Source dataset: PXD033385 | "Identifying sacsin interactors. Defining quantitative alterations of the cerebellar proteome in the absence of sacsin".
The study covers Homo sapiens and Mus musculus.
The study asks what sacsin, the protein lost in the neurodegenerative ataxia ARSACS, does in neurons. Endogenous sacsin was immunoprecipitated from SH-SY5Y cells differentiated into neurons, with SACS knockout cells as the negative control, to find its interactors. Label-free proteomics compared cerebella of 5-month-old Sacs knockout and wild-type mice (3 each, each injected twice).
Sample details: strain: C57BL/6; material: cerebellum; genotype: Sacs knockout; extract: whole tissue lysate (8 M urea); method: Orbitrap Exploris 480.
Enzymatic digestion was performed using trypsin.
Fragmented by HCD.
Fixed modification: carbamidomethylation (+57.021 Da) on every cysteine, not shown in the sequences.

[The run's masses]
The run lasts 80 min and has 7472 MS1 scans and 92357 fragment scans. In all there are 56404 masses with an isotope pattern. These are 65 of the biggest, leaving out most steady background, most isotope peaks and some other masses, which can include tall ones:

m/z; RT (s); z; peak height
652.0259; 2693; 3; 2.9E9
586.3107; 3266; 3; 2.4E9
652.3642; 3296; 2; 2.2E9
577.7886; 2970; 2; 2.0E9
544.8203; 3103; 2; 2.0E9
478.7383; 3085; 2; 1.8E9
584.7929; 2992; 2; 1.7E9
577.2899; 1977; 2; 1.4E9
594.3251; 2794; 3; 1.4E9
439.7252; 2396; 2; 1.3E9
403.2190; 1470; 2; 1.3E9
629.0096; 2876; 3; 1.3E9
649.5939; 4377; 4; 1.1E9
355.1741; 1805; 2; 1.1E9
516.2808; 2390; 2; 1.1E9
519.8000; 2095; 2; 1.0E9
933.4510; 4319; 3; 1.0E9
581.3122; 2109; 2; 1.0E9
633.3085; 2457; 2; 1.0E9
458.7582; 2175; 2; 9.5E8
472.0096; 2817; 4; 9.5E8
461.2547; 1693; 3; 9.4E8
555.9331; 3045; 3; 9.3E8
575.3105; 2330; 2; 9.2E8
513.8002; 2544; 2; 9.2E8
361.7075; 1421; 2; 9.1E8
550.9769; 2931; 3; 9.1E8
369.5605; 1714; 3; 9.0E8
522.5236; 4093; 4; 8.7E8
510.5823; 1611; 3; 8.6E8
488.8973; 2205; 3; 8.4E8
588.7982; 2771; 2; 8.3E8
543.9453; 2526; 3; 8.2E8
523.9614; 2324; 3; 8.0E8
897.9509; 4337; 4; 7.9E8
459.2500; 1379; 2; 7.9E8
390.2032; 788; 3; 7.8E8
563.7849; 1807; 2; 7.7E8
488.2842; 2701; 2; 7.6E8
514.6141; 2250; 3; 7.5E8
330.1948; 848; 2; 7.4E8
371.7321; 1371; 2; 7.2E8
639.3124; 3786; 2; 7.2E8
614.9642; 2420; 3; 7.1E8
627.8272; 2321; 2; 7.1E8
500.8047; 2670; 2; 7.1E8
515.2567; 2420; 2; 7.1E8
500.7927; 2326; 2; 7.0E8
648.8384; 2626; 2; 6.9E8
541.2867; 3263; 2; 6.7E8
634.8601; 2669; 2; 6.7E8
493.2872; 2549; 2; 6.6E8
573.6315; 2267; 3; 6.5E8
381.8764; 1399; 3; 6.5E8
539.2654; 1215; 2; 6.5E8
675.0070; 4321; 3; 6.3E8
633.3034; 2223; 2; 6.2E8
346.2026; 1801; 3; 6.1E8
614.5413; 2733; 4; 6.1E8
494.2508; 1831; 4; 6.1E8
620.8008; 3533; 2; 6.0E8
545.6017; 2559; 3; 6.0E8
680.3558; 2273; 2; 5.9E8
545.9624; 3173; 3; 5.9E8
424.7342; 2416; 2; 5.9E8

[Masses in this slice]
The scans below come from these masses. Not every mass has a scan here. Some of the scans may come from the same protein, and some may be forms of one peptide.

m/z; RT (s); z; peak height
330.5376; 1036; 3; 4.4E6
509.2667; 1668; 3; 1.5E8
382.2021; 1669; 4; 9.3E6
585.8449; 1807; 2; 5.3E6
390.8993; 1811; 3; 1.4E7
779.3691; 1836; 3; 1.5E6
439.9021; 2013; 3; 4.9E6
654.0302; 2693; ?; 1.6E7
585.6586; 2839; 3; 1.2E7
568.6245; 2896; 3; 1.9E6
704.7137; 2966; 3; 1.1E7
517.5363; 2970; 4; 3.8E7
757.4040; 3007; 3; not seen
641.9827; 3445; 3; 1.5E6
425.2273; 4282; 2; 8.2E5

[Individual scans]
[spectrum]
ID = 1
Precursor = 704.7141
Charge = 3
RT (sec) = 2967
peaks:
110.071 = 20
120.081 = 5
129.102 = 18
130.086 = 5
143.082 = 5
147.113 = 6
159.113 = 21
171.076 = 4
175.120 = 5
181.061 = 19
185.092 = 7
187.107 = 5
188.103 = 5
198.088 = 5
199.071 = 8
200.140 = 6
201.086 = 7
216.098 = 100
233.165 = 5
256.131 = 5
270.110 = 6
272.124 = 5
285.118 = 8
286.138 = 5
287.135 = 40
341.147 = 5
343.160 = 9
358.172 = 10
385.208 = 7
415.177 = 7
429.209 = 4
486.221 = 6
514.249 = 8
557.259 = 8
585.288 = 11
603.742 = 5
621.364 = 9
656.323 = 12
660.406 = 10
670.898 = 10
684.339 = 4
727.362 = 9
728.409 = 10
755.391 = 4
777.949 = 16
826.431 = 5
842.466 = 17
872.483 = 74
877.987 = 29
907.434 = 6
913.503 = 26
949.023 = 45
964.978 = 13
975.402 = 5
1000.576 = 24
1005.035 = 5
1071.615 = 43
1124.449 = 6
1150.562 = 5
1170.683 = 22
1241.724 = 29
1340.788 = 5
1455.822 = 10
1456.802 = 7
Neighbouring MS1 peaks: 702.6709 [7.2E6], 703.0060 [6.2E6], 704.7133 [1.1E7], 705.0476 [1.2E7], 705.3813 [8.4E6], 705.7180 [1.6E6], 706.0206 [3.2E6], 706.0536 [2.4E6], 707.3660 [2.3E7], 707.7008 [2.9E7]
Plausible peptides:
* SQAAAEVDVAVAKPDLTSALR (0.99)
Protein: Alpha-internexin (Ina, P46660)
Fragment assignments: 175.120 -> y1 +R, 660.406 -> y6, 872.483 -> y8 +PD, 1000.576 -> y9 +K, 1071.615 -> y10 +A, 1170.683 -> y11 +V, 1241.724 -> y12 +A, 621.364 -> y12^2, 1340.788 -> y13 +V, 670.898 -> y13^2, 1455.822 -> y14 +D, 728.409 -> y14^2, 777.949 -> y15^2 +V, 842.466 -> y16^2 +E, 877.987 -> y17^2 +A, 913.503 -> y18^2 +A, 949.023 -> y19^2 +A, 216.098 -> b2 +SQ, 287.135 -> b3 +A, 358.172 -> b4 +A, 429.209 -> b5 +A, 198.088 -> b2-18, 199.071 -> b2-17, 270.110 -> b3-17, 341.147 -> b4-17, 188.103 -> a2, 143.082 -> int AA, 200.140 -> int AK, 201.086 -> int AE, 272.124 -> int AAE, 286.138 -> int DVA, 343.160 -> int AAAE, 385.208 -> int VDVA, 514.249 -> int PDLTS, 585.288 -> int PDLTSA

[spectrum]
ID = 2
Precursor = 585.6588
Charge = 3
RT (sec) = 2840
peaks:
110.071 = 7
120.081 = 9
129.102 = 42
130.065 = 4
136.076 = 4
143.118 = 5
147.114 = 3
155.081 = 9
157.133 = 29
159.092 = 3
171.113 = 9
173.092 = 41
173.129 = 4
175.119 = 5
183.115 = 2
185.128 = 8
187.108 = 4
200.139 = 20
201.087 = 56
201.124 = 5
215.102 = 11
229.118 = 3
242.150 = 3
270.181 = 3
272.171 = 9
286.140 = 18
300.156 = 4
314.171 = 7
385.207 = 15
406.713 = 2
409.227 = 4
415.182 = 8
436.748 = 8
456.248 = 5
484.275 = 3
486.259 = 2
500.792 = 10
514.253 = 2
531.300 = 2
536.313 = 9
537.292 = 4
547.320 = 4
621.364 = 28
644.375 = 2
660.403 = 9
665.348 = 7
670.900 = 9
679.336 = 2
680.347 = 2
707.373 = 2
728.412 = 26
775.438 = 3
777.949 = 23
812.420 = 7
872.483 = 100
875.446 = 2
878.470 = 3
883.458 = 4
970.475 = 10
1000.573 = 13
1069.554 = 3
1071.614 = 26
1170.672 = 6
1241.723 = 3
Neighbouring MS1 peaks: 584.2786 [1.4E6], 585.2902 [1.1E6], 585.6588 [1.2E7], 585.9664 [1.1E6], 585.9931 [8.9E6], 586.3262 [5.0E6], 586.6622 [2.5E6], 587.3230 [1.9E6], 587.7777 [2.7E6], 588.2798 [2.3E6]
Compared with scan 1, the neutral mass is about 357.17 Da lighter. Shared peaks include scan 1's y8, y9, y10, y12, y12^2, y13^2, y14^2 and y15^2.
Plausible peptides:
* AEVDVAVAKPDLTSALR (0.99)
Protein: Alpha-internexin (Ina, P46660)
Fragment assignments: 175.119 -> y1 +R, 547.320 -> y5, 660.403 -> y6 +L, 775.438 -> y7 +D, 872.483 -> y8 +P, 436.748 -> y8^2, 1000.573 -> y9 +K, 500.792 -> y9^2, 1071.614 -> y10 +A, 536.313 -> y10^2, 1241.723 -> y12 +AV, 621.364 -> y12^2, 670.900 -> y13^2 +V, 728.412 -> y14^2 +D, 777.949 -> y15^2 +V, 201.087 -> b2 +AE, 300.156 -> b3 +V, 415.182 -> b4 +D, 514.253 -> b5 +V, 173.092 -> a2, 486.259 -> a5, 143.118 -> int VA-28, 157.133 -> int AL-28, 171.113 -> int VA, 185.128 -> int AL, 187.108 -> int VD-28, 200.139 -> int AK, 201.124 -> int EV-28, 215.102 -> int VD, 229.118 -> int EV, 242.150 -> int AVA, 270.181 -> int VAV, 286.140 -> int DVA, 314.171 -> int VDV, 385.207 -> int VDVA

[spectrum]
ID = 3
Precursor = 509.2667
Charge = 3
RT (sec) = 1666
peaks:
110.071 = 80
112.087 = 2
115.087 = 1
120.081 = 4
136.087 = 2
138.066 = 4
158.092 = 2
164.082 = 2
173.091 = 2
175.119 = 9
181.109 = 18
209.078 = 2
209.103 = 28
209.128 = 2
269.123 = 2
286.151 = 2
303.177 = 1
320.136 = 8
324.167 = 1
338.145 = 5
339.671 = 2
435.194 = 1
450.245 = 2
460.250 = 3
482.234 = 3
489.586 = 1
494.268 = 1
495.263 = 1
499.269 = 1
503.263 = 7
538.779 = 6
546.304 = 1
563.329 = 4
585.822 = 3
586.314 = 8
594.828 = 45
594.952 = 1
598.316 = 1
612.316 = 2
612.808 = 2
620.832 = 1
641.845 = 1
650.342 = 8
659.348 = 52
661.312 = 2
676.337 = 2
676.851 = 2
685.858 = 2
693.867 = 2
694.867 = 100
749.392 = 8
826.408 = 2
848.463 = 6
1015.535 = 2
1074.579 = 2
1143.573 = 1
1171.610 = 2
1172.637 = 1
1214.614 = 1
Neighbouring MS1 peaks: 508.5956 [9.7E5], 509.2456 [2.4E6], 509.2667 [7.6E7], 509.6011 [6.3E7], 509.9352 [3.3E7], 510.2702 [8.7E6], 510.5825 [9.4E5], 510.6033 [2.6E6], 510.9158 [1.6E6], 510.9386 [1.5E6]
Plausible peptides:
* HAEPSRVGELFQR (0.99)
Protein: Alpha-internexin (Ina, P46660)
Fragment assignments: 175.119 -> y1 +R, 303.177 -> y2 +Q, 450.245 -> y3 +F, 563.329 -> y4 +L, 749.392 -> y6 +GE, 848.463 -> y7 +V, 546.304 -> y9^2 +SR, 594.828 -> y10^2 +P, 659.348 -> y11^2 +E, 694.867 -> y12^2 +A, 209.103 -> b2 +HA, 338.145 -> b3 +E, 435.194 -> b4 +P, 339.671 -> b6^2 +SR, 482.234 -> b9^2 +VGE, 538.779 -> b10^2 +L, 612.316 -> b11^2 +F, 676.337 -> b12^2 +Q, 158.092 -> y1-17, 286.151 -> y2-17, 494.268 -> y8-17^2, 1074.579 -> y9-17, 1171.610 -> y10-17, 585.822 -> y10-18^2, 586.314 -> y10-17^2, 650.342 -> y11-18^2, 685.858 -> y12-18^2, 320.136 -> b3-18, 661.312 -> b6-17, 181.109 -> a2, 503.263 -> p-18^3, 110.071 -> imm H, 112.087 -> imm R-17, 120.081 -> imm F

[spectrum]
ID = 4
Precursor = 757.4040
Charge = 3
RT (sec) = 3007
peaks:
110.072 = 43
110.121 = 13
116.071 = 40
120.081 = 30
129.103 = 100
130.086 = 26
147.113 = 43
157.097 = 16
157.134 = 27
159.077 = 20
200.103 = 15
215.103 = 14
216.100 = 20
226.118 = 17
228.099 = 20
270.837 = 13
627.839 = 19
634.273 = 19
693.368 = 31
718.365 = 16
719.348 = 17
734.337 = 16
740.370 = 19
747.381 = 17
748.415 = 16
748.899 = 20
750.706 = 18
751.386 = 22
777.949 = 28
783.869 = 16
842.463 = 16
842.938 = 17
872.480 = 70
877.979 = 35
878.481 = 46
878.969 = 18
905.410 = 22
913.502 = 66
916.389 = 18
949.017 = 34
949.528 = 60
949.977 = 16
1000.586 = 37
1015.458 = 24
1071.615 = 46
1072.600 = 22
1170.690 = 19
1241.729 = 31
Against scan 1, the neutral mass is about 158.07 Da heavier. Shared peaks include scan 1's y10, y11, y12, y15^2, y16^2, y17^2, y18^2 and y19^2.
Plausible peptides:
* ASSQAAAEVDVAVAKPDLTSALR (0.99)
Protein: Alpha-internexin (Ina, P46660)
Fragment assignments: 872.480 -> y8, 1000.586 -> y9 +K, 1071.615 -> y10 +A, 1170.690 -> y11 +V, 1241.729 -> y12 +A, 777.949 -> y15^2 +VDV, 842.463 -> y16^2 +E, 877.979 -> y17^2 +A, 913.502 -> y18^2 +A, 949.017 -> y19^2 +A, 159.077 -> b2 +AS, 228.099 -> b3-18, 751.386 -> p-18^3, 878.481 -> y17^2 isotope

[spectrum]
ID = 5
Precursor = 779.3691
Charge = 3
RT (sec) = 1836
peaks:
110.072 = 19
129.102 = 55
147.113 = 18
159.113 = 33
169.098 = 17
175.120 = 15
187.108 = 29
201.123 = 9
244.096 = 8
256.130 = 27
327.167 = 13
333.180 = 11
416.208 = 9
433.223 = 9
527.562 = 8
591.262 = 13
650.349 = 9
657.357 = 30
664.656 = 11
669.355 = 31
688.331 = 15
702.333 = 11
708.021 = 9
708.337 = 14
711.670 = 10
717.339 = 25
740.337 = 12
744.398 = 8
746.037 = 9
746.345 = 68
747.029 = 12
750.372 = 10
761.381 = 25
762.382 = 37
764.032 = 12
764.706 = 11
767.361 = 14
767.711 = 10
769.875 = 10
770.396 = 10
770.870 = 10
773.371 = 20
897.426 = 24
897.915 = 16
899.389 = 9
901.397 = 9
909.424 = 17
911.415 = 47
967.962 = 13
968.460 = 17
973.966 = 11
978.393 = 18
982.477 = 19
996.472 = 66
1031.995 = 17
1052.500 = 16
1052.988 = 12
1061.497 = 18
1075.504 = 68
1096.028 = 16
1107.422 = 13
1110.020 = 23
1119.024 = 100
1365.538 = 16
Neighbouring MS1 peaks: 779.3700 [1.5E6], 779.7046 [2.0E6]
Plausible peptides:
* VSSAGLSLKKEEEEEEEEAS[+27.9949]K (0.85)
Protein: Alpha-internexin (Ina, P46660)
Fragment assignments: 147.113 -> y1 +K, 333.180 -> y3 +AS[+27.9949], 591.262 -> y5 +EE, 978.393 -> y8 +EEE, 1107.422 -> y9 +E, 1365.538 -> y11 +EE, 911.415 -> y15^2, 967.962 -> y16^2 +L, 996.472 -> y17^2 +G, 1031.995 -> y18^2 +A, 688.331 -> y18^3, 1075.504 -> y19^2 +S, 717.339 -> y19^3, 1119.024 -> y20^2 +S, 746.345 -> y20^3, 187.108 -> b2 +VS, 129.102 -> y1-18, 1110.020 -> y20-18^2, 169.098 -> b2-18, 256.130 -> b3-18, 327.167 -> b4-18, 159.113 -> a2, 773.371 -> p-18^3, 201.123 -> int LS, 968.460 -> y16^2 isotope

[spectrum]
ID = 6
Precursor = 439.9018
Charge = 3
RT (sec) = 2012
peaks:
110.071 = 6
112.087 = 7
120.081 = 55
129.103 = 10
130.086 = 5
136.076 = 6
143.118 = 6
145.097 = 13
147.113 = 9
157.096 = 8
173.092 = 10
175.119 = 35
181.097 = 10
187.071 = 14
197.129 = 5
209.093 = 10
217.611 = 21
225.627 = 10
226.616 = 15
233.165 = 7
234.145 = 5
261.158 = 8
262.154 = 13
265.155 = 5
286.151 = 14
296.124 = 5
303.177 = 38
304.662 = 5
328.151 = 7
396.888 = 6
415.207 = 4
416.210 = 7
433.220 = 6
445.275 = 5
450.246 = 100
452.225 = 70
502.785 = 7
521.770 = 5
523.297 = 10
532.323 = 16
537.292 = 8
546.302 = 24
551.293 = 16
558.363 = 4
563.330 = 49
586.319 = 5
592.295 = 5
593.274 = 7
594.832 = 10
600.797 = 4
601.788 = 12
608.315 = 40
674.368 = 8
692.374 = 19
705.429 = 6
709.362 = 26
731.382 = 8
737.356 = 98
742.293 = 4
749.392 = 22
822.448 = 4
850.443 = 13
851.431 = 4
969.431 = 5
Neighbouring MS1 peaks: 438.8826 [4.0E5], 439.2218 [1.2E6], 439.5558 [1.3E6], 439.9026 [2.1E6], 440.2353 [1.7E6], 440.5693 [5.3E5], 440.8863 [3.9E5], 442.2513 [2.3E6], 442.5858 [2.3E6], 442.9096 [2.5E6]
Relative to scan 3, this peptide measures about 208.09 Da lighter. Shared peaks include scan 3's y1, y2, y3, y4, y6, y9^2 and y10^2.
Plausible peptides:
* EPSRVGELFQR (0.99)
Protein: Alpha-internexin (Ina, P46660)
Fragment assignments: 175.119 -> y1 +R, 303.177 -> y2 +Q, 450.246 -> y3 +F, 225.627 -> y3^2, 563.330 -> y4 +L, 692.374 -> y5 +E, 749.392 -> y6 +G, 502.785 -> y8^2 +RV, 546.302 -> y9^2 +S, 594.832 -> y10^2 +P, 396.888 -> y10^3, 286.151 -> y2-17, 433.220 -> y3-17, 674.368 -> y5-18, 731.382 -> y6-18, 537.292 -> y9-18^2, 586.319 -> y10-17^2, 209.093 -> b2-18, 296.124 -> b3-18, 452.225 -> b4-18, 226.616 -> b4-18^2, 551.293 -> b5-18, 608.315 -> b6-18, 304.662 -> b6-18^2, 737.356 -> b7-18, 850.443 -> b8-18, 851.431 -> b8-17, 129.103 -> int VG-28, 157.096 -> int VG, 187.071 -> int GE, 233.165 -> int LF-28, 261.158 -> int LF, 112.087 -> imm R-17, 120.081 -> imm F

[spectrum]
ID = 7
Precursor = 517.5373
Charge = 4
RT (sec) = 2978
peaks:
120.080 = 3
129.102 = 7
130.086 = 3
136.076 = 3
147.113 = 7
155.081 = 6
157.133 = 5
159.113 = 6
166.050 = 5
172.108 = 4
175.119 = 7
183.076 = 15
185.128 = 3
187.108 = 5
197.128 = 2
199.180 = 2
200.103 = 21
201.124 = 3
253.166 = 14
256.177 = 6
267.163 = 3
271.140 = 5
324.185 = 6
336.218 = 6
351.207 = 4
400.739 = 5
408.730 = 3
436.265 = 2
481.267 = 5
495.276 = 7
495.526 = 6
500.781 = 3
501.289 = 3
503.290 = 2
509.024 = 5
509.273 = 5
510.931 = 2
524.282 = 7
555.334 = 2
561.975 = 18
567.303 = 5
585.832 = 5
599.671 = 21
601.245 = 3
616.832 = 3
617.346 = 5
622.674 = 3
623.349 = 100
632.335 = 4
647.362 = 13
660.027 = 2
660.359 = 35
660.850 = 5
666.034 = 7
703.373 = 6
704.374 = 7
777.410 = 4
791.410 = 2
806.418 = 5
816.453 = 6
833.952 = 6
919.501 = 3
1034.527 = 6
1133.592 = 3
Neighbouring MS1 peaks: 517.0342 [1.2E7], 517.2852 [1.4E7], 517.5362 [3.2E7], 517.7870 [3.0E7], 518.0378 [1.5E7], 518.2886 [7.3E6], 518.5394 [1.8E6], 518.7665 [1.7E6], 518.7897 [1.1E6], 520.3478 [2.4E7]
Plausible peptides:
* AQALLERDGLAEEVQRLR (0.99)
Protein: Alpha-internexin (Ina, P46660)
Fragment assignments: 175.119 -> y1 +R, 336.218 -> y5^2, 400.739 -> y6^2 +E, 500.781 -> y8^2 +AE, 585.832 -> y10^2 +GL, 481.267 -> y12^3 +RD, 524.282 -> y13^3 +E, 561.975 -> y14^3 +L, 599.671 -> y15^3 +L, 623.349 -> y16^3 +A, 666.034 -> y17^3 +Q, 200.103 -> b2 +AQ, 271.140 -> b3 +A, 555.334 -> y4-17, 777.410 -> y13-17^2, 833.952 -> y14-17^2, 183.076 -> b2-17, 172.108 -> a2, 157.133 -> int AL-28, 185.128 -> int AL

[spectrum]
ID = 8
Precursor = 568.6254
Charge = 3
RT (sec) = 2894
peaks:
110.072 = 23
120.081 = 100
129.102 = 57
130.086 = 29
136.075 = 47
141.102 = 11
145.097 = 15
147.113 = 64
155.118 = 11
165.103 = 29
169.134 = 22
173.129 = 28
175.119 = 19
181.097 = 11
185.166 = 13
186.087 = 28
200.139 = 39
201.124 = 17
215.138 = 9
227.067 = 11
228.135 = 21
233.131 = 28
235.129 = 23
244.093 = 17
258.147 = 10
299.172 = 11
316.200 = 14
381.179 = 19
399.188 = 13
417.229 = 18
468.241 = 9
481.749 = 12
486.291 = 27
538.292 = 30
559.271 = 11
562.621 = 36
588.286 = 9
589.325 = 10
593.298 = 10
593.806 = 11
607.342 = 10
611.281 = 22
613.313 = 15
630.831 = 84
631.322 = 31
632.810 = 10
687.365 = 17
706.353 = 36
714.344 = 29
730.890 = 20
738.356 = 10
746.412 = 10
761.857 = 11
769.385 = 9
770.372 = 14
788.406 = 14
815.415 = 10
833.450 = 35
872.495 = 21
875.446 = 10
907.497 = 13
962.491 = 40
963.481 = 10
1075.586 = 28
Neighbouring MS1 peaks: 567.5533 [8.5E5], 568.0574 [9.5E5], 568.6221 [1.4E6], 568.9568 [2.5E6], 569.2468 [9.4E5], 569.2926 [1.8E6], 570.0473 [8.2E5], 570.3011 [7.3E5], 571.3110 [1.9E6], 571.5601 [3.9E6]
Plausible peptides:
* QDSIGQLESDLRNTK (0.99)
Protein: Alpha-internexin (Ina, P46660)
Fragment assignments: 147.113 -> y1 +K, 316.200 -> y5^2, 746.412 -> y6 +D, 833.450 -> y7 +S, 417.229 -> y7^2, 962.491 -> y8 +E, 481.749 -> y8^2, 1075.586 -> y9 +L, 538.292 -> y9^2, 630.831 -> y11^2 +GQ, 730.890 -> y13^2 +SI, 788.406 -> y14^2 +D, 244.093 -> b2 +QD, 129.102 -> y1-18, 130.086 -> y1-17, 593.806 -> y10-17^2, 227.067 -> b2-17, 611.281 -> b6-18, 770.372 -> b14-18^2, 562.621 -> p-18^3, 258.147 -> int SIG, 299.172 -> int IGQ

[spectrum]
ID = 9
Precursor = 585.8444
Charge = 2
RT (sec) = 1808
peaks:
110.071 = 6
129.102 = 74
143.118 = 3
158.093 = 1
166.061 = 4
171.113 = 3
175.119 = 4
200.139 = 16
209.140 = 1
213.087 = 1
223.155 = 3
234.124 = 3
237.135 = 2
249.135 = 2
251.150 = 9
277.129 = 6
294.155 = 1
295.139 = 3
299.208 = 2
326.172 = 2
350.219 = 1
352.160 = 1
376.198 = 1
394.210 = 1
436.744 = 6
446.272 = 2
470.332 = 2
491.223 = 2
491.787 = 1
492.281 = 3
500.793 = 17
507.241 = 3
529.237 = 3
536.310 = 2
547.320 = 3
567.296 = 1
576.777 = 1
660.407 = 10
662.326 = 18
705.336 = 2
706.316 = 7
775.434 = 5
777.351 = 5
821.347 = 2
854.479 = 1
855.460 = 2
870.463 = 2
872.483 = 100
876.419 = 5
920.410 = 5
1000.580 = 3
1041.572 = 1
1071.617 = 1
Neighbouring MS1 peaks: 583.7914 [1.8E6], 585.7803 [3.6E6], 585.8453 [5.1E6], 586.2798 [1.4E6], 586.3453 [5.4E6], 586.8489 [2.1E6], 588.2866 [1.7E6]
Compared with scan 2, this peptide measures about 584.28 Da lighter. Recurring here: that scan's y6, y7, y8, y8^2, y9, y9^2, y10 and y10^2.
Plausible peptides:
* VAKPDLTSALR (0.99)
Protein: Alpha-internexin (Ina, P46660)
Fragment assignments: 175.119 -> y1 +R, 446.272 -> y4 +SAL, 547.320 -> y5 +T, 660.407 -> y6 +L, 775.434 -> y7 +D, 872.483 -> y8 +P, 436.744 -> y8^2, 1000.580 -> y9 +K, 500.793 -> y9^2, 1071.617 -> y10 +A, 536.310 -> y10^2, 171.113 -> b2 +VA, 299.208 -> b3 +K, 158.093 -> y1-17, 854.479 -> y8-18, 855.460 -> y8-17, 491.787 -> y9-18^2, 492.281 -> y9-17^2, 143.118 -> a2, 200.139 -> int AK, 213.087 -> int PD, 326.172 -> int PDL

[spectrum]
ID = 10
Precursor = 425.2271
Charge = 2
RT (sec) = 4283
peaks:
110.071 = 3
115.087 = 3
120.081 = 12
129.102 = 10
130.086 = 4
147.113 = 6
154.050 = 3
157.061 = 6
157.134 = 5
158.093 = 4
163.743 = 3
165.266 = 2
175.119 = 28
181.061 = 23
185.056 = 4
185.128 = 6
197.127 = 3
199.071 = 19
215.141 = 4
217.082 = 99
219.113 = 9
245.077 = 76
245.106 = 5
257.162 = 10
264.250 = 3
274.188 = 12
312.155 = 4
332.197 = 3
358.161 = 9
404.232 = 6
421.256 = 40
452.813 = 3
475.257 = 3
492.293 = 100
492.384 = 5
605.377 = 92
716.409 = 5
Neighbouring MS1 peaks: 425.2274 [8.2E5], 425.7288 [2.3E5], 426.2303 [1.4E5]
Plausible peptides:
* DELAFVR (0.99)
Protein: Alpha-internexin (Ina, P46660)
Fragment assignments: 175.119 -> y1 +R, 274.188 -> y2 +V, 421.256 -> y3 +F, 492.293 -> y4 +A, 605.377 -> y5 +L, 245.077 -> b2 +DE, 358.161 -> b3 +L, 158.093 -> y1-17, 257.162 -> y2-17, 404.232 -> y3-17, 716.409 -> y6-18, 217.082 -> a2, 157.134 -> int LA-28, 185.128 -> int LA, 219.113 -> int AF, 332.197 -> int LAF, 120.081 -> imm F

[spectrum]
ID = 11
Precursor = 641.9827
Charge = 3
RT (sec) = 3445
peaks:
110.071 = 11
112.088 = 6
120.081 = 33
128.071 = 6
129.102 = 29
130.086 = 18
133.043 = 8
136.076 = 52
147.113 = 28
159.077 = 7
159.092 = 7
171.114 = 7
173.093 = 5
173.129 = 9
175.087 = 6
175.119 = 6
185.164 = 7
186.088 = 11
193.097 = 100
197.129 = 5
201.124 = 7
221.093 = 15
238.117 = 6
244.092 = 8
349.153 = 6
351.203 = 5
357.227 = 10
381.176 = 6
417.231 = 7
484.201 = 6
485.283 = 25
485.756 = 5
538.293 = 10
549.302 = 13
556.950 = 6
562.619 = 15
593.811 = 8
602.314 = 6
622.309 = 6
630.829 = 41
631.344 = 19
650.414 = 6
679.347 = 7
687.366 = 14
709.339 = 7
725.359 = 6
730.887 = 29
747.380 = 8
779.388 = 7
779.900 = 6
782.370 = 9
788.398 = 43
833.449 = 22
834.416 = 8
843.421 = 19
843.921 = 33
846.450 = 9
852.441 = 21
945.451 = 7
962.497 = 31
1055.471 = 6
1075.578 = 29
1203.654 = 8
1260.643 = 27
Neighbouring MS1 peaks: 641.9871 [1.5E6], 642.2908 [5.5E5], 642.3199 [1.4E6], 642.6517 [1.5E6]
Relative to scan 8, this peptide measures about 220.07 Da heavier. The peaks in common include that scan's y7, y7^2, y8, y9, y9^2, y11^2, y13^2 and y14^2.
Plausible peptides:
* GYQDSIGQLESDLRNTK (0.99)
Protein: Alpha-internexin (Ina, P46660)
Fragment assignments: 147.113 -> y1 +K, 833.449 -> y7, 417.231 -> y7^2, 962.497 -> y8 +E, 1075.578 -> y9 +L, 538.293 -> y9^2, 1203.654 -> y10 +Q, 602.314 -> y10^2, 1260.643 -> y11 +G, 630.829 -> y11^2, 687.366 -> y12^2 +I, 730.887 -> y13^2 +S, 788.398 -> y14^2 +D, 852.441 -> y15^2 +Q, 221.093 -> b2 +GY, 349.153 -> b3 +Q, 129.102 -> y1-18, 130.086 -> y1-17, 173.093 -> y3-17^2, 945.451 -> y8-17, 593.811 -> y10-17^2, 622.309 -> y11-17^2, 779.388 -> y14-18^2, 779.900 -> y14-17^2, 843.421 -> y15-18^2, 843.921 -> y15-17^2, 193.097 -> a2, 171.114 -> int IG, 173.129 -> int SI-28, 186.088 -> int GQ, 201.124 -> int SI, 244.092 -> int QD, 485.283 -> int LRNT, 112.088 -> imm R-17, 136.076 -> imm Y

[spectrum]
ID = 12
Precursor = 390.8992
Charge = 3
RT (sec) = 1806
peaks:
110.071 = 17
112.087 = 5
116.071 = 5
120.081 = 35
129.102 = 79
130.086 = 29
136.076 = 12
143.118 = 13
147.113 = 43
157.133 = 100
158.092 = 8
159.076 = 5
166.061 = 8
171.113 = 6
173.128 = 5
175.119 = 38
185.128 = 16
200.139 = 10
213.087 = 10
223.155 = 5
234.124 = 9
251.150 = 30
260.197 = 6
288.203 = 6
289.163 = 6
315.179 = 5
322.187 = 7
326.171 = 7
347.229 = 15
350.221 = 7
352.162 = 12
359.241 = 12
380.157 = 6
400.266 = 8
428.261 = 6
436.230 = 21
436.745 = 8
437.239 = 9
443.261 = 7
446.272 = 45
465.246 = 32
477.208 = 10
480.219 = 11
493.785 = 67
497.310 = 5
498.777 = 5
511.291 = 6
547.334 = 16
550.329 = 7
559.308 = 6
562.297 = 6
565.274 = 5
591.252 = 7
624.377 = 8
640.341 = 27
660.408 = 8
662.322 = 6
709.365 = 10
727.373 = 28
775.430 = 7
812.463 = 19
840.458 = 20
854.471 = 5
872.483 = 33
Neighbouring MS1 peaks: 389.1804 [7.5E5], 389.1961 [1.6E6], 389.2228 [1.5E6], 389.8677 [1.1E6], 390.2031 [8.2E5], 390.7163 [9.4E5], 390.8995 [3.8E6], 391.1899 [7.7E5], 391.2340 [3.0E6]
Same neutral mass as scan 9, in a different charge state and at about the same time. The peaks in common include that scan's b2, y1, y4, y6, y7, y8 and y8^2.
Plausible peptides:
* VAKPDLTSALR (0.99)
Protein: Alpha-internexin (Ina, P46660)
Fragment assignments: 175.119 -> y1 +R, 288.203 -> y2 +L, 359.241 -> y3 +A, 446.272 -> y4 +S, 660.408 -> y6 +LT, 775.430 -> y7 +D, 872.483 -> y8 +P, 436.745 -> y8^2, 171.113 -> b2 +VA, 511.291 -> b5 +KPD, 624.377 -> b6 +L, 812.463 -> b8 +TS, 158.092 -> y1-17, 428.261 -> y4-18, 322.187 -> y6-17^2, 854.471 -> y8-18, 143.118 -> a2, 326.171 -> int PDL, 112.087 -> imm R-17

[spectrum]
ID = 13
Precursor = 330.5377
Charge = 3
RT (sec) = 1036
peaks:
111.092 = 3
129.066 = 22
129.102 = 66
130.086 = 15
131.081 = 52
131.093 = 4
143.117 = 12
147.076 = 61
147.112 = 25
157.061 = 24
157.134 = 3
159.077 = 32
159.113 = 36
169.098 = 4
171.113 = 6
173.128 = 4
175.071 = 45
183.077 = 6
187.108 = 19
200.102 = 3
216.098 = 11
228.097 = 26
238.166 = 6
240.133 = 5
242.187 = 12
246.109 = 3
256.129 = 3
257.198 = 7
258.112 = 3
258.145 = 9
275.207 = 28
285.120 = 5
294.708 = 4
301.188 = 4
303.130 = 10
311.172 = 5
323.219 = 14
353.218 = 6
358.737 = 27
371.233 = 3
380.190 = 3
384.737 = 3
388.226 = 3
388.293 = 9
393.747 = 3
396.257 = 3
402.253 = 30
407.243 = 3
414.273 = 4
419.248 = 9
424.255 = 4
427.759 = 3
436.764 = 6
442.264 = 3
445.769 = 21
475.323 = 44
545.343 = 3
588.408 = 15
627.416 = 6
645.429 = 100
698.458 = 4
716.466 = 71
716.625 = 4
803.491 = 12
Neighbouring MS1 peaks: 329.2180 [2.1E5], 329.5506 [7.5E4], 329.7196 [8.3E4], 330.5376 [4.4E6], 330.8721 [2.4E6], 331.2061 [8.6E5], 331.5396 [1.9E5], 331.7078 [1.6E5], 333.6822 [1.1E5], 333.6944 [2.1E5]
Against scan 5, the neutral mass is about 1346.49 Da lighter. Shared peaks include scan 5's b2 and y1. Moved by the same mass, divided by the ion's charge: scan 5's y15^2 to 238.166 (y4^2 here), y16^2 to 294.708 (y5^2 here), y17^2 to 323.219 (y6^2 here), y19^2 to 402.253 (y8^2 here), y20^2 to 445.769 (y9^2 here).
Plausible peptides:
* VSSAGLSLKK (0.99)
Protein: Alpha-internexin (Ina, P46660)
Fragment assignments: 147.112 -> y1 +K, 275.207 -> y2 +K, 388.293 -> y3 +L, 475.323 -> y4 +S, 238.166 -> y4^2, 588.408 -> y5 +L, 294.708 -> y5^2, 645.429 -> y6 +G, 323.219 -> y6^2, 716.466 -> y7 +A, 358.737 -> y7^2, 803.491 -> y8 +S, 402.253 -> y8^2, 445.769 -> y9^2 +S, 187.108 -> b2 +VS, 129.102 -> y1-18, 130.086 -> y1-17, 257.198 -> y2-18, 627.416 -> y6-18, 698.458 -> y7-18, 436.764 -> y9-18^2, 169.098 -> b2-18, 256.129 -> b3-18, 159.113 -> a2, 129.066 -> int AG, 131.081 -> int SA-28, 143.117 -> int GL-28, 147.076 -> int SS-28, 157.061 -> int SS-18, 159.077 -> int SA, 171.113 -> int GL, 175.071 -> int SS, 216.098 -> int SAG, 228.097 -> int SSA-18, 240.133 -> int GLS-18, 242.187 -> int LK, 246.109 -> int SSA, 258.145 -> int GLS, 303.130 -> int SSAG

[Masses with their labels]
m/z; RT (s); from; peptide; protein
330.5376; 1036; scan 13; VSSAGLSLKK; Ina
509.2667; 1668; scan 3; HAEPSRVGELFQR; Ina
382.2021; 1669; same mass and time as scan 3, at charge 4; HAEPSRVGELFQR; Ina
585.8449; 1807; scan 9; VAKPDLTSALR; Ina
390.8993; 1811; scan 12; VAKPDLTSALR; Ina
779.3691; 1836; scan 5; VSSAGLSLKKEEEEEEEEAS[+27.9949]K; Ina
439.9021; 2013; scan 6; EPSRVGELFQR; Ina
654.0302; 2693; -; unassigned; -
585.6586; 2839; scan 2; AEVDVAVAKPDLTSALR; Ina
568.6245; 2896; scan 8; QDSIGQLESDLRNTK; Ina
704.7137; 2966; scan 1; SQAAAEVDVAVAKPDLTSALR; Ina
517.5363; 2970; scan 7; AQALLERDGLAEEVQRLR; Ina
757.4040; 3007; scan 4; ASSQAAAEVDVAVAKPDLTSALR; Ina
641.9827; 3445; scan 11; GYQDSIGQLESDLRNTK; Ina
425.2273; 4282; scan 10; DELAFVR; Ina

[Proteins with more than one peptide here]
- Scans 1, 2, 3, 4, 5, 6, 7, 8, 9, 10, 11, 12 and 13: 12 peptides of Alpha-internexin (Ina, P46660). These scans cover residues 133-145, 162-179, 222-228, 244-266, 353-369 and 439-459 of its 501 residues.